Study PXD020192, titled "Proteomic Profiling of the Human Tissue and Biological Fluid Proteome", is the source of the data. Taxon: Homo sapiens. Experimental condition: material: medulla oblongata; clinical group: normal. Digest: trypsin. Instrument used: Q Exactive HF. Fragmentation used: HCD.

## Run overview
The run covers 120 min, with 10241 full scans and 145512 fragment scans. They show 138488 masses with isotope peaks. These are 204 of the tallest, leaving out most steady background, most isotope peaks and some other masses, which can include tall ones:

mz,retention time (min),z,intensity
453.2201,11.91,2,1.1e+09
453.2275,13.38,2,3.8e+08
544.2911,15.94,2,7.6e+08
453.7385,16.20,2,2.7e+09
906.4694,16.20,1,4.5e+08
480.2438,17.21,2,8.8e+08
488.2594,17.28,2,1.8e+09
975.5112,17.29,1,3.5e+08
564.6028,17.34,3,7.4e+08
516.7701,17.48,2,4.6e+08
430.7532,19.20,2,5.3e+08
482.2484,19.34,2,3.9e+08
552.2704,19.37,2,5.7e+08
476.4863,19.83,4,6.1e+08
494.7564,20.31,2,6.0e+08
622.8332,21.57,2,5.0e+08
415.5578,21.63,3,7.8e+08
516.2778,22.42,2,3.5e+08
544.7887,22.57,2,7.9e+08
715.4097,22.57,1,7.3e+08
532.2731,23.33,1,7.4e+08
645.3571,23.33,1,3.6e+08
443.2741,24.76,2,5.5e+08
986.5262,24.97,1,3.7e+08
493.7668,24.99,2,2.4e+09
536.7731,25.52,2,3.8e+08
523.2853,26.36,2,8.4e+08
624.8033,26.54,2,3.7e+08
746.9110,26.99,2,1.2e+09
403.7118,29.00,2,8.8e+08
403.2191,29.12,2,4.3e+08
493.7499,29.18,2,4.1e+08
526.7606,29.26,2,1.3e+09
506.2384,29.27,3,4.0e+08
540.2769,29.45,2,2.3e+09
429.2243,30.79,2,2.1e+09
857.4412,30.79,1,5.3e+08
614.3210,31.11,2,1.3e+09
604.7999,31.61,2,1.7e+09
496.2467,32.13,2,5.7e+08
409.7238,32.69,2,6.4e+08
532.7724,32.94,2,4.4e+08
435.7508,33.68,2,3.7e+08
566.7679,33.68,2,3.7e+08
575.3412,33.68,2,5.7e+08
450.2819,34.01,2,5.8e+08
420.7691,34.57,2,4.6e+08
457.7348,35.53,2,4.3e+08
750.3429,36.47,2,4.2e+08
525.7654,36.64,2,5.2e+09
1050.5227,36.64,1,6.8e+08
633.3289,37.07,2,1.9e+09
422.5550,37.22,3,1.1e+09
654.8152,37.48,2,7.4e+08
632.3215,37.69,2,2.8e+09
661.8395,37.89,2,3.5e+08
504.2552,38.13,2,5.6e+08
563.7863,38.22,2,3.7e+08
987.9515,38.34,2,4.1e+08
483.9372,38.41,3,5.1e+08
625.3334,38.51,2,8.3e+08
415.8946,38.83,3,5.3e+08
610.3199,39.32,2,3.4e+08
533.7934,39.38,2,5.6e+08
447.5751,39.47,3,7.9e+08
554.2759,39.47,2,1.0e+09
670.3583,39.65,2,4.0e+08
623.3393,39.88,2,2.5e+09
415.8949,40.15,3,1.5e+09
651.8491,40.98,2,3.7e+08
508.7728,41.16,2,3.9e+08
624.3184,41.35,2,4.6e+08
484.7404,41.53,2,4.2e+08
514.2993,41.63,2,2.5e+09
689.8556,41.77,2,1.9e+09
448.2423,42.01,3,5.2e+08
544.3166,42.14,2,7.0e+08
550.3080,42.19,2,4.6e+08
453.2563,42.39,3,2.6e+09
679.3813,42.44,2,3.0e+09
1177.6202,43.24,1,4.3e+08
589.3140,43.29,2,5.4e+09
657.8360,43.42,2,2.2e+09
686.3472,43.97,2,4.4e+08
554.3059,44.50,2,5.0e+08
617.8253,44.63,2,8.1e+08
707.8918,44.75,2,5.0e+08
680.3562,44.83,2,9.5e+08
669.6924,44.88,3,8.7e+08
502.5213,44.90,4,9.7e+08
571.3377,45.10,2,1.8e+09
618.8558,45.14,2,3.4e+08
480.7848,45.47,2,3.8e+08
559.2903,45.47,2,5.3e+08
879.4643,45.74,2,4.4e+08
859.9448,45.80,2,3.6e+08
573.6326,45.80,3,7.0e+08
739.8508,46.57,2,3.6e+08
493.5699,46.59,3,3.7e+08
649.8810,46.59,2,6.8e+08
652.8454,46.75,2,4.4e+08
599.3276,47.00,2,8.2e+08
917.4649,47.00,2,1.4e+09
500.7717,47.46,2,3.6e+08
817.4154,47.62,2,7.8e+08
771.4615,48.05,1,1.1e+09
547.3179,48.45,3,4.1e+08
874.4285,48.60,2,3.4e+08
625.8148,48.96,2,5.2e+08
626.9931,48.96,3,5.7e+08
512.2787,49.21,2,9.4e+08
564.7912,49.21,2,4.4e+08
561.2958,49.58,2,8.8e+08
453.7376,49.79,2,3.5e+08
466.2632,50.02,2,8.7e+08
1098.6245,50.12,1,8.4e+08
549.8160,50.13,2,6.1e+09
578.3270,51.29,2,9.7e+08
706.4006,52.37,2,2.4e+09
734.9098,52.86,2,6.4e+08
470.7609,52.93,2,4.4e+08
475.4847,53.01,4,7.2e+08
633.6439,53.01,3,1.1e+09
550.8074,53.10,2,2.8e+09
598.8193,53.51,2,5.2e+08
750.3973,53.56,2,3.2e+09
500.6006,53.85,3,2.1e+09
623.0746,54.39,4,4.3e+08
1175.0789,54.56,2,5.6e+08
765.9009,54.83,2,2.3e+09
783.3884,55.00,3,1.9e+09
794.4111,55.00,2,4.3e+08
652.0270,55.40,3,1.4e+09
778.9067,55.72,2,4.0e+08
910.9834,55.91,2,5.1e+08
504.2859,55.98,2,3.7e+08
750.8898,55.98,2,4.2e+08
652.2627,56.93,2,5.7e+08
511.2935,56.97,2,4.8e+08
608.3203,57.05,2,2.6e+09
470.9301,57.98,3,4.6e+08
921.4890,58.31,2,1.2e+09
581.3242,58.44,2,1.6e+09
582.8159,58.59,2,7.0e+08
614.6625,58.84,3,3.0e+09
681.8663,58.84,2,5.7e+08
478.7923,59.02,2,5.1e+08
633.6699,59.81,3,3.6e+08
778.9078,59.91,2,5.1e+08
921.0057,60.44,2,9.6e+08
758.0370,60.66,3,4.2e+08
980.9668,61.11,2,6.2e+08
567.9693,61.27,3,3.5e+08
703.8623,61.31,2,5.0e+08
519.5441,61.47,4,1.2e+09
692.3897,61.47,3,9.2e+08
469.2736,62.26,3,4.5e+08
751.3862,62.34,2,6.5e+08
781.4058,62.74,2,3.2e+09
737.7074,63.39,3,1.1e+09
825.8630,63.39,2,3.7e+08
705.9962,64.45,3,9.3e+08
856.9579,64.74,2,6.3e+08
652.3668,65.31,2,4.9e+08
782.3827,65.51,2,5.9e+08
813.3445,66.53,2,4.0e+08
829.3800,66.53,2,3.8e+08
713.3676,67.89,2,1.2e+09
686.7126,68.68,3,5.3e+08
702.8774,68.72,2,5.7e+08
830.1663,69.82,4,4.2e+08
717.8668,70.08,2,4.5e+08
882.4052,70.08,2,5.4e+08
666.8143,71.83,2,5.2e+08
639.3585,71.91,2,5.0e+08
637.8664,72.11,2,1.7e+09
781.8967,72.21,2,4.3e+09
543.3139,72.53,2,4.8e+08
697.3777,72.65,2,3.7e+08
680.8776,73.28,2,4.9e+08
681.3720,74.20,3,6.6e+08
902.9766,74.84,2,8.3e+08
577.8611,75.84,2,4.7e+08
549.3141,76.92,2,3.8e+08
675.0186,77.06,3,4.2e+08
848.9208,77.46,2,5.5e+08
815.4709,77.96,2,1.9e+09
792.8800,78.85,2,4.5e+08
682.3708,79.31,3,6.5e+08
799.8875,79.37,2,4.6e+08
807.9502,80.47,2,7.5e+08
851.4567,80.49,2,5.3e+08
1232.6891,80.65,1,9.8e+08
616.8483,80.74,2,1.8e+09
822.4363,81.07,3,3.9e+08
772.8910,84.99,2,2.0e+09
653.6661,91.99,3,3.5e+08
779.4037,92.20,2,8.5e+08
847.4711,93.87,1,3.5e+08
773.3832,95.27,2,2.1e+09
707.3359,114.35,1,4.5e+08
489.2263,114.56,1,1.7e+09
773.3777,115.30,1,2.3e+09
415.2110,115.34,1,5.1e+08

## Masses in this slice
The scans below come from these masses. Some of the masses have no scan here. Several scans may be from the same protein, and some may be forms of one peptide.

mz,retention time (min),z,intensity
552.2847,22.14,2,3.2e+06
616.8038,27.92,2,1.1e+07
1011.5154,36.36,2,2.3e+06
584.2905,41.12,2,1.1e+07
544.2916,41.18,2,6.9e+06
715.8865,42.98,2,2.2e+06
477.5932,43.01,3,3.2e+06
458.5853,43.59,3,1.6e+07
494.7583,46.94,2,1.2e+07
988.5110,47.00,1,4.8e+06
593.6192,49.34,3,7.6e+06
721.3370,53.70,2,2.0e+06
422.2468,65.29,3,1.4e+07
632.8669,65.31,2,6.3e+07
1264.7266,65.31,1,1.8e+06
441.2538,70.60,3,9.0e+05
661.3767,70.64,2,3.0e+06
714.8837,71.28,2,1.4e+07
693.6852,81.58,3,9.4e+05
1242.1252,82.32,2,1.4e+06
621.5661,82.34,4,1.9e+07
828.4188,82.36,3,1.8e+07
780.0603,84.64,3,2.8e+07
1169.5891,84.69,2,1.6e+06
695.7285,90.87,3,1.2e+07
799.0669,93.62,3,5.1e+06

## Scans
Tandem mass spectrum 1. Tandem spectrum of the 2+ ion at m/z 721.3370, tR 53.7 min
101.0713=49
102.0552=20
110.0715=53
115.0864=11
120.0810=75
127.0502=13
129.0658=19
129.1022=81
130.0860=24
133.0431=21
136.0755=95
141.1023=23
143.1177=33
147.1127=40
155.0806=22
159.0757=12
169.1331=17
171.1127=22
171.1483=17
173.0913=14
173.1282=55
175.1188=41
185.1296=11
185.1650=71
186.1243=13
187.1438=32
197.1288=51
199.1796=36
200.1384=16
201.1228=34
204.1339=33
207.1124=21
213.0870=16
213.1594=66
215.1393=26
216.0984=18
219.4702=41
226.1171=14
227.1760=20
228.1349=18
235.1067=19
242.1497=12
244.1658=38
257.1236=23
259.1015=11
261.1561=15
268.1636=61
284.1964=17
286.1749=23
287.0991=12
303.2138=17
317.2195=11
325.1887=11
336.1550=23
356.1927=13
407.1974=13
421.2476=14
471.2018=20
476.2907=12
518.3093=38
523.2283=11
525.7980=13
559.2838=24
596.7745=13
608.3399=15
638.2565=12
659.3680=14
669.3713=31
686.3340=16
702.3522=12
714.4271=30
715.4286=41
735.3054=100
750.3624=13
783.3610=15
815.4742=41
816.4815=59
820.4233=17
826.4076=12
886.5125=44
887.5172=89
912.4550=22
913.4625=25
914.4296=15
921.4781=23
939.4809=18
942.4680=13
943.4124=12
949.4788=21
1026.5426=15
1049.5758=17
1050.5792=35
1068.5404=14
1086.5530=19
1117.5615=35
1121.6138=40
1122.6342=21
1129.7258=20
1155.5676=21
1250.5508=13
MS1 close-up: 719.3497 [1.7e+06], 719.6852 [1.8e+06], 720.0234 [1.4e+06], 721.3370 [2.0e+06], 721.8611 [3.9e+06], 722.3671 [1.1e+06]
Suggested sequence: [Carbamidomethyl]-NDSFTTC[Carbamidomethyl]IELGK
P(correct): 0.35
From: Spectrin beta chain, non-erythrocytic 1 (SPTBN1, Q01082), if the peptide is right
Assigned peaks:
immonium E: 102.0552
immonium F: 120.0810
y1-18: 129.1022
y1-17: 130.0860
immonium C(cam): 133.0431
y1: 147.1127
y2-18: 186.1243
y2: 204.1339
a2: 259.1015
b2: 287.0991
y3: 317.2195
y6-17: 702.3522
y7: 820.4233
y8: 921.4781
y9: 1068.5404
y10: 1155.5676

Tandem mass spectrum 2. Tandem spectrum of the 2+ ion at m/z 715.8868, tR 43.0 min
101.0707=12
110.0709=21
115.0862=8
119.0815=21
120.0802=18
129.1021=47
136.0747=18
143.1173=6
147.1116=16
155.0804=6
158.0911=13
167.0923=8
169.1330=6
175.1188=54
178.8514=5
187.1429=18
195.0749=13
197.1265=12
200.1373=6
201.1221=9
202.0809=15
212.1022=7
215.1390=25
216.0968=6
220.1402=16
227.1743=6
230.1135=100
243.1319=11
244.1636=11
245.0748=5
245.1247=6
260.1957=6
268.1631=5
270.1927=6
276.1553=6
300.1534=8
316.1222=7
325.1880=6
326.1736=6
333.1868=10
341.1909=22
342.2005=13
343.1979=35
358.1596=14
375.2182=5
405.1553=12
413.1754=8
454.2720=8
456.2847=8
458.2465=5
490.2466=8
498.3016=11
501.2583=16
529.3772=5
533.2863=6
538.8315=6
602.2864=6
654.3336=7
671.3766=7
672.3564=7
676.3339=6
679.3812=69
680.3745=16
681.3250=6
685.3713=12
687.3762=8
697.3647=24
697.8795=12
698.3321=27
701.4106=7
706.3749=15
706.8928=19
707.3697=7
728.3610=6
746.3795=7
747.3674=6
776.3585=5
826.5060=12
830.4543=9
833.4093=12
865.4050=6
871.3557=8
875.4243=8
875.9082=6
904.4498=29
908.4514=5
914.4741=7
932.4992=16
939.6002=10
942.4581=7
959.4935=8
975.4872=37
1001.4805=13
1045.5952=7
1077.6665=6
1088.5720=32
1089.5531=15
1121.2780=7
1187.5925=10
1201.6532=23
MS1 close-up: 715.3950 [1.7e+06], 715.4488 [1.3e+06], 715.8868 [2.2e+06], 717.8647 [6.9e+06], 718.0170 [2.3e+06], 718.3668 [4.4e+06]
Suggested sequence: TQILAASYELH[Carbamidomethyl]K
P(correct): 0.90
From: Spectrin beta chain, non-erythrocytic 1 (SPTBN1, Q01082)
Assigned peaks:
immonium Q: 101.0707
immonium H: 110.0709
y1-18: 129.1021
immonium Y: 136.0747
y1: 147.1116
b2-18: 212.1022
b2: 230.1135
b3-18: 325.1880
b3-17: 326.1736
y2: 341.1909
b3: 343.1979
y3: 454.2720
b4: 456.2847
p-18^2: 706.8928
p-17^2: 707.3697
y5-18: 728.3610
y5: 746.3795
b8-18: 830.4543
y6: 833.4093
y7: 904.4498
b9-18: 959.4935
y8: 975.4872
y9: 1088.5720
y10: 1201.6532

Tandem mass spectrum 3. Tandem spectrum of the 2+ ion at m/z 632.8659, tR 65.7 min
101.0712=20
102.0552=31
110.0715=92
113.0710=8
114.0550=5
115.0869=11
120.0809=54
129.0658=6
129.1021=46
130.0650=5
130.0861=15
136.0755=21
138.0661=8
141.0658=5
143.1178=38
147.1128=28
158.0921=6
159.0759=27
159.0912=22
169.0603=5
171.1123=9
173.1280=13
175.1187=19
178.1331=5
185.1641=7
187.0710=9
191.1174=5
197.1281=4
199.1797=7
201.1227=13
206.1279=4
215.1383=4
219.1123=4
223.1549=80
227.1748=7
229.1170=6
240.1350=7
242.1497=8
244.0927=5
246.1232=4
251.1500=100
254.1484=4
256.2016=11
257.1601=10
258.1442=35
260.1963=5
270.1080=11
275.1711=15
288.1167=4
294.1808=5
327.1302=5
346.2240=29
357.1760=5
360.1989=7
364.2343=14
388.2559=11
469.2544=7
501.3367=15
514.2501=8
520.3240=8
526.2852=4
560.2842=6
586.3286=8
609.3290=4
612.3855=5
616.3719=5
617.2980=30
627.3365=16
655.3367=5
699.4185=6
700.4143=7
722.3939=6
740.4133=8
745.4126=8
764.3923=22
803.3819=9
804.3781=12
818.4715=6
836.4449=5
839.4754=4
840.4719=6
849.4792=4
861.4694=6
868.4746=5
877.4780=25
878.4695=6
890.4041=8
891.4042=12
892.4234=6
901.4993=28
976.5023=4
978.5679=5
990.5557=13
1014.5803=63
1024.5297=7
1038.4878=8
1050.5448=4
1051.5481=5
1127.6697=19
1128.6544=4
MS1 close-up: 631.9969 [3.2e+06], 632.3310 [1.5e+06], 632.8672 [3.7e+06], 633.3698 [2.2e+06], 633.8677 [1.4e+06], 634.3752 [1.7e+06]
Suggested sequence: HLLGVEDLLQK
P(correct): 0.99
From: Spectrin beta chain, non-erythrocytic 1 (SPTBN1, Q01082)
Assigned peaks:
immonium Q: 101.0712
immonium E: 102.0552
immonium H: 110.0715
y1-18: 129.1021
y1-17: 130.0861
int(LG-28): 143.1178
y1: 147.1128
int(LG): 171.1123
int(LL-28): 199.1797
int(VE-28): 201.1227
a2: 223.1549
int(LL): 227.1748
int(VE): 229.1170
int(LQ): 242.1497
b2: 251.1500
y2-18: 257.1601
y2-17: 258.1442
y2: 275.1711
b3-18: 346.2240
b3: 364.2343
y3: 388.2559
y4: 501.3367
b5: 520.3240
y5: 616.3719
y6: 745.4126
b7: 764.3923
a8: 849.4792
b8: 877.4780
y8: 901.4993
b9: 990.5557
y9: 1014.5803
y10: 1127.6697

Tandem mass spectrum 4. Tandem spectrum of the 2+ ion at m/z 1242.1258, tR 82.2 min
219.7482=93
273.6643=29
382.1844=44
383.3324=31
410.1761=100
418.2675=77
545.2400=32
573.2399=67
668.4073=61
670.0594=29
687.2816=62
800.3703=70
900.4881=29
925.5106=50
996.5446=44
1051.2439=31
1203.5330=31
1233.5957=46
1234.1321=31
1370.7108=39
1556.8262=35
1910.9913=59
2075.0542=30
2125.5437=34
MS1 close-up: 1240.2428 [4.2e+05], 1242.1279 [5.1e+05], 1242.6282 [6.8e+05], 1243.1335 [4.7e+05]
Suggested sequence: SNAHYNLQNAFNLAEQHLGLTK
P(correct): 0.90
From: Spectrin beta chain, non-erythrocytic 1 (SPTBN1, Q01082)
Assigned peaks:
a4: 382.1844
b4: 410.1761
y4: 418.2675
b5: 573.2399
y6: 668.4073
b6: 687.2816
b7: 800.3703
y8: 925.5106
y9: 996.5446
p-17^2: 1233.5957
y17: 1910.9913

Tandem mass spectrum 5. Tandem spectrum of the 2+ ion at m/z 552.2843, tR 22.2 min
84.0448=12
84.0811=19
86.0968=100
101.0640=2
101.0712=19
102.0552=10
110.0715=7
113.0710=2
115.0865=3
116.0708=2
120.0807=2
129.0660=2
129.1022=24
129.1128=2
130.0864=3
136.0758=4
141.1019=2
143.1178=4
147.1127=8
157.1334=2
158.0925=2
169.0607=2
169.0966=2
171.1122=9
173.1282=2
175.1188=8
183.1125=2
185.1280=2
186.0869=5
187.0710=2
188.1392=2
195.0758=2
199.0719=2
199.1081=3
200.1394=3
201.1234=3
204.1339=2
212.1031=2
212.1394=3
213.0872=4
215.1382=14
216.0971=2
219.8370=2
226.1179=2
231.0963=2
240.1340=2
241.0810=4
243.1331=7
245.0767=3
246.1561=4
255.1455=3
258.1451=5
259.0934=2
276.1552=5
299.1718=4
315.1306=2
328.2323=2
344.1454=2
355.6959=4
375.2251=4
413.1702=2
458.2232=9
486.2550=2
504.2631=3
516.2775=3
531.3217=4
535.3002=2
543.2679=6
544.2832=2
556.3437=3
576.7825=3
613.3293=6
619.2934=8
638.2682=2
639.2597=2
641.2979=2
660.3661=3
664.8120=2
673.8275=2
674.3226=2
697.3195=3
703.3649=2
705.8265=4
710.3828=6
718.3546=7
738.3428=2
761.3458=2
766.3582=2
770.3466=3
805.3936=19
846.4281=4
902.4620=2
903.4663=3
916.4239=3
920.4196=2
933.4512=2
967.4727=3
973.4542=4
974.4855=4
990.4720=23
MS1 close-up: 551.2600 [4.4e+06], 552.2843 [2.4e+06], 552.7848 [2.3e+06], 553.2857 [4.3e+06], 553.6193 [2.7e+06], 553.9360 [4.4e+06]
Suggested sequence: IGQSVDEVEK
P(correct): 0.99
From: Spectrin beta chain, non-erythrocytic 1 (SPTBN1, Q01082)
Assigned peaks:
immonium E-18: 84.0448
immonium K-17: 84.0811
immonium L/I: 86.0968
immonium Q: 101.0712
immonium E: 102.0552
y1-18: 129.1022
y1-17: 130.0864
a2: 143.1178
y1: 147.1127
int(GQ-28): 158.0925
b2: 171.1122
int(GQ): 186.0869
int(QS): 216.0971
int(DE): 245.0767
y2-18: 258.1451
y2: 276.1552
b3: 299.1718
int(VDE): 344.1454
y3: 375.2251
y8-18^2: 458.2232
y4-18: 486.2550
y4: 504.2631
y5: 619.2934
y6: 718.3546
y7: 805.3936
y8-17: 916.4239
y8: 933.4512
y9-17: 973.4542
y9: 990.4720

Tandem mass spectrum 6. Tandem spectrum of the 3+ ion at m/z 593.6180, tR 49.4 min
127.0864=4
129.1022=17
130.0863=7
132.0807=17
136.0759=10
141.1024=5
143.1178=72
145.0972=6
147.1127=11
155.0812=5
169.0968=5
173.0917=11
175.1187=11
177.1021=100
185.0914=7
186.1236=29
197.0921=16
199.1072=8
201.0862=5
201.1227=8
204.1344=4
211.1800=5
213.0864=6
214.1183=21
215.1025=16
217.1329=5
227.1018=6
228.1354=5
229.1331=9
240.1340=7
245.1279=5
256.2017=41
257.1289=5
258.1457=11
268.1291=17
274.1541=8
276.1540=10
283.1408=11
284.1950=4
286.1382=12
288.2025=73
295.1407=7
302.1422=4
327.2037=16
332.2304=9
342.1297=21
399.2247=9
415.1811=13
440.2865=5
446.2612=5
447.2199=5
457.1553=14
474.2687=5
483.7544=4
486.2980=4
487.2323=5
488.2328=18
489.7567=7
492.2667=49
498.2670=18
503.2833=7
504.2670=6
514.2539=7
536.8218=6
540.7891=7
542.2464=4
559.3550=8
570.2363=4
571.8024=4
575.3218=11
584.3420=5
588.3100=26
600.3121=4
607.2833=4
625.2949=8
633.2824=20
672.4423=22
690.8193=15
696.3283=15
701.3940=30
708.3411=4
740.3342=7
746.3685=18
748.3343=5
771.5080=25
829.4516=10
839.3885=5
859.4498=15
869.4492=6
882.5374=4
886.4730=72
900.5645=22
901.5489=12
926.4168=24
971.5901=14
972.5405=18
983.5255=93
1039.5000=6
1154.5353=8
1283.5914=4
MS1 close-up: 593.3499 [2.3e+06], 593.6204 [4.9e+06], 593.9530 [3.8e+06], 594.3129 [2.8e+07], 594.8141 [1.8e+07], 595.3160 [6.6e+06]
Suggested sequence: [Carbamidomethyl]-LLDPEDISVDHPDEK
P(correct): 0.65
From: Spectrin beta chain, non-erythrocytic 1 (SPTBN1, Q01082), if the peptide is right
Assigned peaks:
y1-18: 129.1022
y1-17: 130.0863
a1: 143.1178
y1: 147.1127
a2: 256.2017
y2-18: 258.1457
y2: 276.1540
b2: 284.1950
int(DPE): 342.1297
b3: 399.2247
int(DPED): 457.1553
y4: 488.2328
int(PEDIS): 542.2464
y5-18: 607.2833
y5: 625.2949
y11-18^2: 633.2824
y12^2: 690.8193
b6: 740.3342
y13^2: 748.3343
y7: 839.3885
y8: 926.4168
y9: 1039.5000
b10: 1154.5353
y11: 1283.5914

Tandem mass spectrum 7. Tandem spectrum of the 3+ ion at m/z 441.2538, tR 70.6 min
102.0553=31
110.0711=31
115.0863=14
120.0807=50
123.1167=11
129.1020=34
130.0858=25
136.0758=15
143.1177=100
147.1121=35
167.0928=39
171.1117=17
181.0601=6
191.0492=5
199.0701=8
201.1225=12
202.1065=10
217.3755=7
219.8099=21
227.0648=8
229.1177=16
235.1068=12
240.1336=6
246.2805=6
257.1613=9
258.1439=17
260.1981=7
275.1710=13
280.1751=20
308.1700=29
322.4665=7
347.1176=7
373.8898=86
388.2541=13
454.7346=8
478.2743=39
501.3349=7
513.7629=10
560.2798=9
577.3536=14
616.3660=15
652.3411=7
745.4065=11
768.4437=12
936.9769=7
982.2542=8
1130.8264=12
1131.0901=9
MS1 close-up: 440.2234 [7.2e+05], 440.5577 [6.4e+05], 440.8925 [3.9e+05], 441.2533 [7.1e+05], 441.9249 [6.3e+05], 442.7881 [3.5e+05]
Compared with scan 3, this peptide measures about 57.02 Da heavier. The peaks in common include scan 3's y1, y2, y3, y4, y5 and y6. Moved by the same mass: scan 3's b2 to 308.1700.
Suggested sequence: [Carbamidomethyl]-HLLGVEDLLQK
P(correct): 0.55
Lower-ranked matches: H[Carbamidomethyl]LLGVEDLLQK 0.15
From: Spectrin beta chain, non-erythrocytic 1 (SPTBN1, Q01082), if the peptide is right
Assigned peaks, assuming the first:
immonium E: 102.0553
immonium H: 110.0711
y1-18: 129.1020
y1-17: 130.0858
y1: 147.1121
a1: 167.0928
y2-18: 257.1613
y2-17: 258.1439
y2: 275.1710
a2: 280.1751
b2: 308.1700
y3: 388.2541
b4: 478.2743
y4: 501.3349
y5: 616.3660
y6: 745.4065

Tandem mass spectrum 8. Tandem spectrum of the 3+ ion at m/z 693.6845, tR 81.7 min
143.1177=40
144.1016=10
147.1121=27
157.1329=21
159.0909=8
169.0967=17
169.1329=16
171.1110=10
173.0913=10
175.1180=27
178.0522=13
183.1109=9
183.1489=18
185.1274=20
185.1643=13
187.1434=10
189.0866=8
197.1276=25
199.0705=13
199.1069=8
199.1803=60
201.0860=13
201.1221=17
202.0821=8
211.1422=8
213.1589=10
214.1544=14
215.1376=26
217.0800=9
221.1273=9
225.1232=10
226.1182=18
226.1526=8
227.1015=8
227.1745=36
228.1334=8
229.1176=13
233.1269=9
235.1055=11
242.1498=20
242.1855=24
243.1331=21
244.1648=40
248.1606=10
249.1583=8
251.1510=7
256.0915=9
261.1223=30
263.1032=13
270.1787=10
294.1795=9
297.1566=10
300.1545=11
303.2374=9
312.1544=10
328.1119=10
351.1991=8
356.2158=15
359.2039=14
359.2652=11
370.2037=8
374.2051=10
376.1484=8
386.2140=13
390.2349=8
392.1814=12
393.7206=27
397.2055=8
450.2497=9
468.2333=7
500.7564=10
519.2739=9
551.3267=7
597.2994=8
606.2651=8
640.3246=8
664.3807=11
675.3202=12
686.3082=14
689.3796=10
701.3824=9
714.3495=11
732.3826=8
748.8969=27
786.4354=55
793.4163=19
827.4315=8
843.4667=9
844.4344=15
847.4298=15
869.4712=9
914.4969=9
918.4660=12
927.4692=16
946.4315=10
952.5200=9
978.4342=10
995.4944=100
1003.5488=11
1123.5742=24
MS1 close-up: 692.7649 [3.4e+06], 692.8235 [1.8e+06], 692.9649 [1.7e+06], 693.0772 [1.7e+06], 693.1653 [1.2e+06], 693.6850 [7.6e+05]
Suggested sequence: [Carbamidomethyl]-LVSQDNFGFDLPAVEAATK
P(correct): 0.70
From: Spectrin beta chain, non-erythrocytic 1 (SPTBN1, Q01082), if the peptide is right
Assigned peaks:
a1: 143.1177
y1: 147.1121
b1: 171.1110
a2: 242.1855
y2: 248.1606
b2: 270.1787
y4: 390.2349
y8^2: 393.7206
y5: 519.2739
y7: 689.3796
b6: 714.3495
y8: 786.4354

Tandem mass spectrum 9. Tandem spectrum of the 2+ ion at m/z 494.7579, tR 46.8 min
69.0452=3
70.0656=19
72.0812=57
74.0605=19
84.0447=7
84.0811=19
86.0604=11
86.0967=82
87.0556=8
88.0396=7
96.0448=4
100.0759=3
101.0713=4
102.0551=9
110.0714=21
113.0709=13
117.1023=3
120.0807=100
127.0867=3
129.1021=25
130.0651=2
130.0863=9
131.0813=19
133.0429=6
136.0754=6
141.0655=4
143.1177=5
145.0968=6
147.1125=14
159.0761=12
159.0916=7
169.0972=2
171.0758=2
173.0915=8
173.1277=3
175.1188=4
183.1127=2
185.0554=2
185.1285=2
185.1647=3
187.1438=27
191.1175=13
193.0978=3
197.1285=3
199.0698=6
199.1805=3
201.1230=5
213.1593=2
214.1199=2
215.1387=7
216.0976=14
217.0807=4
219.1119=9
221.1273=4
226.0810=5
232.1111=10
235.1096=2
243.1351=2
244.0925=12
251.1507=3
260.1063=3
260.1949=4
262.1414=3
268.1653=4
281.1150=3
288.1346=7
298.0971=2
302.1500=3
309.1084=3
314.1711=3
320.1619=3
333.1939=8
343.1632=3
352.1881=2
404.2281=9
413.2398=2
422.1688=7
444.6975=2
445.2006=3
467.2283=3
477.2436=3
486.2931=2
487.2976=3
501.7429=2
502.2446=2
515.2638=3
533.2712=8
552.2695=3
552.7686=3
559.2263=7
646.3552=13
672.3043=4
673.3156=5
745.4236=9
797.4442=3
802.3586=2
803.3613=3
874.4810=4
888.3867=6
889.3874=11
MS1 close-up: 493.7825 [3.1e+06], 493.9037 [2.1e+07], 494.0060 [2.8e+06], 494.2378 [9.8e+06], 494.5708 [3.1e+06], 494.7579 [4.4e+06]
Suggested sequence: NEVLEAWK
P(correct): 0.95
From: Spectrin beta chain, non-erythrocytic 1 (SPTBN1, Q01082)
Assigned peaks:
immonium V: 72.0812
immonium E-18: 84.0447
immonium K-17: 84.0811
immonium L/I: 86.0967
a1: 87.0556
immonium E: 102.0551
y1-18: 129.1021
y1-17: 130.0863
y1: 147.1125
immonium W: 159.0916
a2: 216.0976
b2-18: 226.0810
b2: 244.0925
int(LEA): 314.1711
y2: 333.1939
b3: 343.1632
y3: 404.2281
int(VLEA): 413.2398
y4-18: 515.2638
y4: 533.2712
y5: 646.3552
y6: 745.4236

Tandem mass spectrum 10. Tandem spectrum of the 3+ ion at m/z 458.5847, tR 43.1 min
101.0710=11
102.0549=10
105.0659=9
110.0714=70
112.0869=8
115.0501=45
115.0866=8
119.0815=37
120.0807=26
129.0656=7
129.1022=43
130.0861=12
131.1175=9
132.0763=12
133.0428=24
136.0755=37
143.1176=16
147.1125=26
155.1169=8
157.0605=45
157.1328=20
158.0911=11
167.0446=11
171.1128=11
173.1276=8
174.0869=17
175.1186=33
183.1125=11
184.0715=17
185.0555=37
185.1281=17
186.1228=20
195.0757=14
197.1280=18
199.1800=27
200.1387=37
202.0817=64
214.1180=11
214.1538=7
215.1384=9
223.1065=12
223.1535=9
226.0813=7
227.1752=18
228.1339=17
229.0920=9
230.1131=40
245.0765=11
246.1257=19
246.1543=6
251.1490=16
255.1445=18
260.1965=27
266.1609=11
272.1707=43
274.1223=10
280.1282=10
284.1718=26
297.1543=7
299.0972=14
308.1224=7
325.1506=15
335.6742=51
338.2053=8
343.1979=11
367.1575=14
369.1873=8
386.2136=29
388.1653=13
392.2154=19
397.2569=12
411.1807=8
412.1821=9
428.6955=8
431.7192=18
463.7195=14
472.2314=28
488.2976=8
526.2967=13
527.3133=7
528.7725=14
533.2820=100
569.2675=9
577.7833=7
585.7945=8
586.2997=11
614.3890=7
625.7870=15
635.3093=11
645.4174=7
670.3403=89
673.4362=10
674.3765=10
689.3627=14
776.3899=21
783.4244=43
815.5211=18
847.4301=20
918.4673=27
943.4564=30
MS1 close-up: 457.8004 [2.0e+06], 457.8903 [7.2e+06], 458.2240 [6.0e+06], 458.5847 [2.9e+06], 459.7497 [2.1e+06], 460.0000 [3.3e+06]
Against scan 2, this peptide measures about 57.03 Da lighter. Recurring here: that scan's b2, b3 and y1. Moved by the same mass: that scan's y2 to 284.1718, y5 to 689.3627, y6 to 776.3899, y7 to 847.4301, y8 to 918.4673.
Suggested sequence: TQILAASYELHK
P(correct): 0.99
From: Spectrin beta chain, non-erythrocytic 1 (SPTBN1, Q01082)
Assigned peaks:
immonium Q: 101.0710
immonium E: 102.0549
immonium H: 110.0714
y1-18: 129.1022
y1-17: 130.0861
immonium Y: 136.0755
y1: 147.1125
b2: 230.1131
y2-18: 266.1609
y2: 284.1718
b3: 343.1979
y3: 397.2569
y4: 526.2967
b5: 527.3133
y5: 689.3627
y6: 776.3899
y7: 847.4301
y8: 918.4673

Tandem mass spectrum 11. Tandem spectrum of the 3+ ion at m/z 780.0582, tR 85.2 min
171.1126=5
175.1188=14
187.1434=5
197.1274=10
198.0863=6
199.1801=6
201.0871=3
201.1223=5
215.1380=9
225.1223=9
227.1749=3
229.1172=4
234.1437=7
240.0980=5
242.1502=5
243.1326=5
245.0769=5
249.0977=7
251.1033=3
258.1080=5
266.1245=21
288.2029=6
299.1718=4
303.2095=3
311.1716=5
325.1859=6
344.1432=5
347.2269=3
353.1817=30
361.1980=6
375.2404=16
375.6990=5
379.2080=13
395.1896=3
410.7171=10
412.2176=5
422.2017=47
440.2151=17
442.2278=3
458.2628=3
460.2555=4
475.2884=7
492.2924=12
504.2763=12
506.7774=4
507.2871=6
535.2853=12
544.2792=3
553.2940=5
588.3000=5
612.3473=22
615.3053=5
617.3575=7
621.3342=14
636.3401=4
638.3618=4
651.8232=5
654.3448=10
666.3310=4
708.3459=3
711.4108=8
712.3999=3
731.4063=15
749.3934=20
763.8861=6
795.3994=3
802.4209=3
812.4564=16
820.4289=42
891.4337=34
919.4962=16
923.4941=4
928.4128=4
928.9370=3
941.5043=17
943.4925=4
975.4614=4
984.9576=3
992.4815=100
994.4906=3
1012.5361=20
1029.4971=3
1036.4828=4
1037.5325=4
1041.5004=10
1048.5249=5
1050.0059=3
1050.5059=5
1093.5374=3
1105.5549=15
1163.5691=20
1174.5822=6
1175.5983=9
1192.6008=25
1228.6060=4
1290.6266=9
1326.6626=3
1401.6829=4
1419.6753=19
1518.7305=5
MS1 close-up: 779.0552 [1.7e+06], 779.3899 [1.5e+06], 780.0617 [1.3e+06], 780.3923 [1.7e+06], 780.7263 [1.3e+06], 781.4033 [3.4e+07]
Suggested sequence: HQILEQAVEDYAETVHQLSK
P(correct): 0.99
From: Spectrin beta chain, non-erythrocytic 1 (SPTBN1, Q01082)
Assigned peaks:
y2: 234.1437
b2-17: 249.0977
b2: 266.1245
int(QAV): 299.1718
b5^2: 311.1716
int(VED): 344.1432
y3: 347.2269
b3-18: 361.1980
b3: 379.2080
b7^2: 410.7171
int(LEQA): 442.2278
y4-17: 458.2628
b8^2: 460.2555
y4: 475.2884
b4: 492.2924
y9^2: 506.7774
y10^2: 588.3000
y5: 612.3473
b5: 621.3342
y6: 711.4108
b6: 749.3934
y14^2: 795.3994
b7-18: 802.4209
y7: 812.4564
b7: 820.4289
b8: 919.4962
y8-18: 923.4941
y8: 941.5043
y9: 1012.5361
b9: 1048.5249
b10: 1163.5691
y10: 1175.5983
y11: 1290.6266
y12-18: 1401.6829
y12: 1419.6753
y13: 1518.7305

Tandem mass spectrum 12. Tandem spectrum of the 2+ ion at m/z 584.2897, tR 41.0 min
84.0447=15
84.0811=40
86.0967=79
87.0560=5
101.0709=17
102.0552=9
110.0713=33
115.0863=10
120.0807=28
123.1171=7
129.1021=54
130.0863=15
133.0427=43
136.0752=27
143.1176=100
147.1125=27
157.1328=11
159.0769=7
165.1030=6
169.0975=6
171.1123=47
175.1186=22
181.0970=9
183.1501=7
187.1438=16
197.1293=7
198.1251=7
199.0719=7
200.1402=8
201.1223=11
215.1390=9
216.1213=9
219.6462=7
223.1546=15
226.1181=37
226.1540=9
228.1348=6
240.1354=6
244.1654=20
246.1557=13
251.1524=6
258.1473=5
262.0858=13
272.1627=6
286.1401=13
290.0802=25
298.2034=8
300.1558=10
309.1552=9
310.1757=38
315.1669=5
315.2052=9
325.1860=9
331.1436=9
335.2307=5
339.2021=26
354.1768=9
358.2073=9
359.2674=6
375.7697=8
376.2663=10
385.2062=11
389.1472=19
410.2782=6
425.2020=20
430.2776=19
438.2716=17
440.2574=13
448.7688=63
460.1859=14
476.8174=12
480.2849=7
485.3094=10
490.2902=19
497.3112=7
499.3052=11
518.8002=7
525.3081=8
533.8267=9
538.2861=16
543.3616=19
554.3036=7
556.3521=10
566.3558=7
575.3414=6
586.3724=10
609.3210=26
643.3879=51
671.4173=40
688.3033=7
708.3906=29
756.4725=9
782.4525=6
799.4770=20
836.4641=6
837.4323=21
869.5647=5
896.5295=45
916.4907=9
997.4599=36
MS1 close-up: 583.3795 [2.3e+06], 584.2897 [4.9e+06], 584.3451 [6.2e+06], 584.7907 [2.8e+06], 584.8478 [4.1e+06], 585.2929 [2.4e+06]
Suggested sequence: AVC[Carbamidomethyl]EVALDYK
P(correct): 0.99
From: Spectrin beta chain, non-erythrocytic 1 (SPTBN1, Q01082)
Assigned peaks:
immonium E-18: 84.0447
immonium K-17: 84.0811
immonium L/I: 86.0967
immonium E: 102.0552
y1-18: 129.1021
y1-17: 130.0863
immonium C(cam): 133.0427
immonium Y: 136.0752
a2: 143.1176
y1: 147.1125
b2: 171.1123
int(EVA): 300.1558
y2: 310.1757
b3: 331.1436
int(VC[Carbamidomethyl]E): 389.1472
y3: 425.2020
b4: 460.1859
y4: 538.2861
y5: 609.3210
y6: 708.3906
y7: 837.4323
y8: 997.4599

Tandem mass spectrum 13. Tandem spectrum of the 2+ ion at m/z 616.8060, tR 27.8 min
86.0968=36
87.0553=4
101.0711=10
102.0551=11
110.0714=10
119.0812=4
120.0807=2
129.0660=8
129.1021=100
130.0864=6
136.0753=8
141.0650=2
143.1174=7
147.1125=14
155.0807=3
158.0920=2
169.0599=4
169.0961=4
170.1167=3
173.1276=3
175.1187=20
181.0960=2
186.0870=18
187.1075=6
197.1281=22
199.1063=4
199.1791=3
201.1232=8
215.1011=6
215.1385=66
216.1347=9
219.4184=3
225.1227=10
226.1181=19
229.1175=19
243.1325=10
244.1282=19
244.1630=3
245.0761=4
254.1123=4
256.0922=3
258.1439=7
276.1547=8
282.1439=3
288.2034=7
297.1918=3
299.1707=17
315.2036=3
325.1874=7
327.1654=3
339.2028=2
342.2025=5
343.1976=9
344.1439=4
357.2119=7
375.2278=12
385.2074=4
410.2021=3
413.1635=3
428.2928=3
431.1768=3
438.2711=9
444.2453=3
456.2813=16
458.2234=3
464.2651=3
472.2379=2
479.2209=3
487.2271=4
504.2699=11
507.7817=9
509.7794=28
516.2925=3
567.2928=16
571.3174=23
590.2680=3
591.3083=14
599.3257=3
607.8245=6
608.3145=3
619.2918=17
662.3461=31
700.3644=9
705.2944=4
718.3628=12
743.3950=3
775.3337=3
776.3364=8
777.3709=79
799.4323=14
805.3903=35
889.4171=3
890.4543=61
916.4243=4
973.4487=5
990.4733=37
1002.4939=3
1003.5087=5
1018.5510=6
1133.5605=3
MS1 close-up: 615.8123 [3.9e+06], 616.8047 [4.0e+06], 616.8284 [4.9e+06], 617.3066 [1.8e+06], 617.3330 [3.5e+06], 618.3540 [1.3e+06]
Compared with scan 5, the neutral mass is about 129.04 Da heavier. Recurring here: that scan's y1, y2, y3, y4, y5, y6, y7 and y9.
Suggested sequence: EIGQSVDEVEK
P(correct): 0.99
From: Spectrin beta chain, non-erythrocytic 1 (SPTBN1, Q01082)
Assigned peaks:
immonium L/I: 86.0968
immonium Q: 101.0711
a1: 102.0551
y1-18: 129.1021
y1-17: 130.0864
y1: 147.1125
a2: 215.1385
b2-18: 225.1227
b2: 243.1325
y2-18: 258.1439
y2: 276.1547
b3-18: 282.1439
int(IGQ): 299.1707
int(VDE): 344.1439
y3-18: 357.2119
y3: 375.2278
b4-18: 410.2021
int(SVDE): 431.1768
y8-18^2: 458.2234
y9-17^2: 487.2271
y4: 504.2699
y5: 619.2918
y6: 718.3628
y7: 805.3903
y8-17: 916.4243
y9-17: 973.4487
y9: 990.4733
Looks chimeric with: VDKLDASESLR, 2+, precursor 616.83. Ions: y1 175.1187, b2 215.1011, y2 288.2034, b3 343.1976, b4 456.2813, y5 591.3083, y6 662.3461, y7 777.3709, y8 890.4543, y9 1018.5510

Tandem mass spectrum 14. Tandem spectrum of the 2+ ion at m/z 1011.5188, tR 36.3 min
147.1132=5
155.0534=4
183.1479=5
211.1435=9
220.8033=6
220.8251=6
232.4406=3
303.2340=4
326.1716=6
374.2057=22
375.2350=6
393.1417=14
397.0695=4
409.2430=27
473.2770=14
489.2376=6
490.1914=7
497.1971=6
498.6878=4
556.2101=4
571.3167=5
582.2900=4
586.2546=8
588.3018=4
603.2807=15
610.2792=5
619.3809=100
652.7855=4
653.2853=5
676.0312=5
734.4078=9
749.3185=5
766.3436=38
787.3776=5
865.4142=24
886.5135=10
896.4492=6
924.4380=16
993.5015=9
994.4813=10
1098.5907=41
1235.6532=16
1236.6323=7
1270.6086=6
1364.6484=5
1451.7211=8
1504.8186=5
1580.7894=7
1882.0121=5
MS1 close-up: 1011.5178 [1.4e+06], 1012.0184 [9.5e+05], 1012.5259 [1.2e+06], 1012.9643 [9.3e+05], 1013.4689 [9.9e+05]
Suggested sequence: AEKLESEHPDQAQAILSR
P(correct): 0.90
From: Spectrin beta chain, non-erythrocytic 1 (SPTBN1, Q01082)
Assigned peaks:
y3: 375.2350
b5: 571.3167
b7: 787.3776
y8: 886.5135
a8: 896.4492
b8: 924.4380
y10: 1098.5907
y11: 1235.6532
y13: 1451.7211
y14: 1580.7894

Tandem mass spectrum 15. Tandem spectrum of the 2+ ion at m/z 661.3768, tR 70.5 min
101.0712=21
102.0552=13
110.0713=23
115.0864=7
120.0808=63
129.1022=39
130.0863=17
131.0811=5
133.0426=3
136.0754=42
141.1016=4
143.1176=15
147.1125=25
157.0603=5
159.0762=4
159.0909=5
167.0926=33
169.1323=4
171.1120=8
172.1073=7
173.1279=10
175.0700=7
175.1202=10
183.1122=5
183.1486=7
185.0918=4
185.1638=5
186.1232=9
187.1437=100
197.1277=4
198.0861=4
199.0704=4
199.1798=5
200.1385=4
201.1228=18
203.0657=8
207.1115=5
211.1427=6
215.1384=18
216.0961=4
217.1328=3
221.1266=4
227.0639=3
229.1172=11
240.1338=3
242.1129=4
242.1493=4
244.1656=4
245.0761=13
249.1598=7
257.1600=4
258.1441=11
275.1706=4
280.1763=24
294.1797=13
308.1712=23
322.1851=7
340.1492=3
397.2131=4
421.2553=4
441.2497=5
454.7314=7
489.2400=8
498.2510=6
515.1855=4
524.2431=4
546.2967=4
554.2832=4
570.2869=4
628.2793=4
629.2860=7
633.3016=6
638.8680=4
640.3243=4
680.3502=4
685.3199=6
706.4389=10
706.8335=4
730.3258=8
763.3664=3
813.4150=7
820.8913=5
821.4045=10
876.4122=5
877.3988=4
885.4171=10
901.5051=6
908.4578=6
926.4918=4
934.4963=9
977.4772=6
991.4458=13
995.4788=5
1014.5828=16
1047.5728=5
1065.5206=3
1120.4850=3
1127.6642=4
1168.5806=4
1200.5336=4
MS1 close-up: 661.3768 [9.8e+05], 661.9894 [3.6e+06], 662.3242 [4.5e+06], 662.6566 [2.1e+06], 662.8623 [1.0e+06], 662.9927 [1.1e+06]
Relative to scan 3, the neutral mass is about 57.02 Da heavier. Shared peaks include that scan's y1, y2, y8, y9 and y10. Shifted by that mass: that scan's b2 to 308.1712, b3 to 421.2553, b8 to 934.4963, b9 to 1047.5728.
Suggested sequence: [Carbamidomethyl]-HLLGVEDLLQK
P(correct): 0.60
Lower-ranked matches: H[Carbamidomethyl]LLGVEDLLQK 0.30
From: Spectrin beta chain, non-erythrocytic 1 (SPTBN1, Q01082)
Assigned peaks, assuming the first:
immonium Q: 101.0712
immonium E: 102.0552
immonium H: 110.0713
y1-18: 129.1022
y1-17: 130.0863
y1: 147.1125
a1: 167.0926
y2-18: 257.1600
y2-17: 258.1441
y2: 275.1706
a2: 280.1763
b2: 308.1712
b3: 421.2553
y8: 901.5051
b8: 934.4963
y9: 1014.5828
b9: 1047.5728
y10: 1127.6642

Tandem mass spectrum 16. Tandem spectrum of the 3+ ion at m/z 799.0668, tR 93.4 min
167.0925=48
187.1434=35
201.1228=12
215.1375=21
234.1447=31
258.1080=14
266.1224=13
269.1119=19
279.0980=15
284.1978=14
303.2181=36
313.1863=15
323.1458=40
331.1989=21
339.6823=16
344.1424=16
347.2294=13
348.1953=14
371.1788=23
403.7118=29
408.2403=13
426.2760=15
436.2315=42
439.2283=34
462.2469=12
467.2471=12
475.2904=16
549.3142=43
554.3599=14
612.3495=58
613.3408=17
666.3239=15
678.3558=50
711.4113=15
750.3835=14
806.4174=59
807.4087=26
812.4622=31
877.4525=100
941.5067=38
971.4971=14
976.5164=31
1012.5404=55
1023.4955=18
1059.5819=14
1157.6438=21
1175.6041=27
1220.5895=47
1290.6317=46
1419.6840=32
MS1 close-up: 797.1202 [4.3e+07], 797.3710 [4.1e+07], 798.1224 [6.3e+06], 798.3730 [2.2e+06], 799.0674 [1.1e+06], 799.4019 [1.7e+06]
Suggested sequence: [Carbamidomethyl]-HQILEQAVEDYAETVHQLSK
P(correct): 0.45
Lower-ranked matches: H[Carbamidomethyl]QILEQAVEDYAETVHQLSK 0.25
From: Spectrin beta chain, non-erythrocytic 1 (SPTBN1, Q01082), if the peptide is right
Assigned peaks, assuming the first:
a1: 167.0925
int(TV): 201.1228
y2: 234.1447
int(EQ): 258.1080
int(HQ): 266.1224
int(DY): 279.0980
b2: 323.1458
b5^2: 339.6823
int(VED): 344.1424
y3: 347.2294
b6^2: 403.7118
b3: 436.2315
b7^2: 439.2283
y8-18^2: 462.2469
y4: 475.2904
b4: 549.3142
y5: 612.3495
b5: 678.3558
y6: 711.4113
b6: 806.4174
y7: 812.4622
b7: 877.4525
y8: 941.5067
b8: 976.5164
y9: 1012.5404
y10: 1175.6041
b10: 1220.5895
y11: 1290.6317
y12: 1419.6840

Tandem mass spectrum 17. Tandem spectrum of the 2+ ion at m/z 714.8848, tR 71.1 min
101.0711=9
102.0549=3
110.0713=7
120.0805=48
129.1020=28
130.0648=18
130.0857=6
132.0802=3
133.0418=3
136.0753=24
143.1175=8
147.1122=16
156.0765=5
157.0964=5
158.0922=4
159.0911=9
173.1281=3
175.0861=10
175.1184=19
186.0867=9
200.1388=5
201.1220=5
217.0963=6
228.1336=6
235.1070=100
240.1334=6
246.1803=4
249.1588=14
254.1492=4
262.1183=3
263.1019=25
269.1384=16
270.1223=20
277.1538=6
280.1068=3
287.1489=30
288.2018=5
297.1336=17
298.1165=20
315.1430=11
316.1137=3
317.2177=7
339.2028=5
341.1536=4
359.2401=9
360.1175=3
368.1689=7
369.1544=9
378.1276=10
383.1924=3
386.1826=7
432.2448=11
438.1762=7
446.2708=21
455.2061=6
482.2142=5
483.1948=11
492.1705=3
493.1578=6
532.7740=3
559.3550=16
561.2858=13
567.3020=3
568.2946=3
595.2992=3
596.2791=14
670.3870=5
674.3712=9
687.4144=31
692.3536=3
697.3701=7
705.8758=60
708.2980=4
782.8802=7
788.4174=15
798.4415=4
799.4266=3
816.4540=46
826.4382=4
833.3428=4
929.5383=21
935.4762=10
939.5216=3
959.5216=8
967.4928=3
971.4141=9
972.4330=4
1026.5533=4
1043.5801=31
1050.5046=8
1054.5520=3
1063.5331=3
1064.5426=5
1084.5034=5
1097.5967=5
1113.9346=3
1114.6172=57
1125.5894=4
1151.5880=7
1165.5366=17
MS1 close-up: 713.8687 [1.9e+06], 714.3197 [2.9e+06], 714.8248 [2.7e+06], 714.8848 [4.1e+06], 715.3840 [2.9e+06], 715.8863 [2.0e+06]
Suggested sequence: QWANLEQLSAIR
P(correct): 0.99
From: Spectrin beta chain, non-erythrocytic 1 (SPTBN1, Q01082)
Assigned peaks:
a1: 101.0711
immonium E: 102.0549
y1-17: 158.0922
immonium W: 159.0911
int(LS-28): 173.1281
y1: 175.1184
int(AN): 186.0867
int(NL-28): 200.1388
int(LS): 201.1220
int(NL): 228.1336
a2: 287.1489
y2: 288.2018
b2-18: 297.1336
b2-17: 298.1165
b2: 315.1430
y3: 359.2401
b3-18: 368.1689
b3-17: 369.1544
b3: 386.1826
y4: 446.2708
b4-18: 482.2142
b4-17: 483.1948
y5: 559.3550
b5-18: 595.2992
b5-17: 596.2791
y6-17: 670.3870
y6: 687.4144
p-18^2: 705.8758
y7-18: 798.4415
y7-17: 799.4266
y7: 816.4540
y8: 929.5383
y9-17: 1026.5533
y9: 1043.5801
y10-17: 1097.5967
y10: 1114.6172

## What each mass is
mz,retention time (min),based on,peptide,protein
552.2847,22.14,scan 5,IGQSVDEVEK,SPTBN1
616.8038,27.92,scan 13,EIGQSVDEVEK,SPTBN1
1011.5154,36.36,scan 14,AEKLESEHPDQAQAILSR,SPTBN1
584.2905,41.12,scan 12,AVC[Carbamidomethyl]EVALDYK,SPTBN1
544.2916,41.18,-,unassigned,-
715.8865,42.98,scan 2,TQILAASYELH[Carbamidomethyl]K,SPTBN1
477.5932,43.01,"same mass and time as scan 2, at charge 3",TQILAASYELH[Carbamidomethyl]K,SPTBN1
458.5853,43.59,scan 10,TQILAASYELHK,SPTBN1
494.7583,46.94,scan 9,NEVLEAWK,SPTBN1
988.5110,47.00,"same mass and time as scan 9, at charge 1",NEVLEAWK,SPTBN1
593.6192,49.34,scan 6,[Carbamidomethyl]-LLDPEDISVDHPDEK (uncertain),"SPTBN1, if the peptide is right"
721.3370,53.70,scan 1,[Carbamidomethyl]-NDSFTTC[Carbamidomethyl]IELGK (only a guess),"SPTBN1, if the peptide is right"
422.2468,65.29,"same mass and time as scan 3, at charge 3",HLLGVEDLLQK,SPTBN1
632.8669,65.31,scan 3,HLLGVEDLLQK,SPTBN1
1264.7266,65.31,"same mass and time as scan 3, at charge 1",HLLGVEDLLQK,SPTBN1
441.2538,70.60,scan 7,[Carbamidomethyl]-HLLGVEDLLQK (uncertain),"SPTBN1, if the peptide is right"
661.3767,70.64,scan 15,[Carbamidomethyl]-HLLGVEDLLQK (site uncertain),SPTBN1
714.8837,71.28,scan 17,QWANLEQLSAIR,SPTBN1
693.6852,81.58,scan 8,[Carbamidomethyl]-LVSQDNFGFDLPAVEAATK (uncertain),"SPTBN1, if the peptide is right"
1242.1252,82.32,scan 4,SNAHYNLQNAFNLAEQHLGLTK,SPTBN1
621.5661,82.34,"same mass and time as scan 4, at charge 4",SNAHYNLQNAFNLAEQHLGLTK,SPTBN1
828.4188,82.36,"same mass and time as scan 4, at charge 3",SNAHYNLQNAFNLAEQHLGLTK,SPTBN1
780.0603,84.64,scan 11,HQILEQAVEDYAETVHQLSK,SPTBN1
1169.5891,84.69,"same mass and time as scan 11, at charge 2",HQILEQAVEDYAETVHQLSK,SPTBN1
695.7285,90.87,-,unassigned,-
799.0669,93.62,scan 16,[Carbamidomethyl]-HQILEQAVEDYAETVHQLSK (only a guess),"SPTBN1, if the peptide is right"

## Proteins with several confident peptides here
- Scans 2, 3, 4, 5, 9, 10, 11, 12, 13, 14, 15 and 17: 10 peptides of Spectrin beta chain, non-erythrocytic 1 (SPTBN1, Q01082). These scans cover residues 228-249, 559-569, 725-736, 1019-1036, 1634-1653, 1798-1809, 1887-1894, 2044-2054 and 2260-2269 of its 2364 residues. Scans 1, 6, 7, 8 and 16 may belong here too.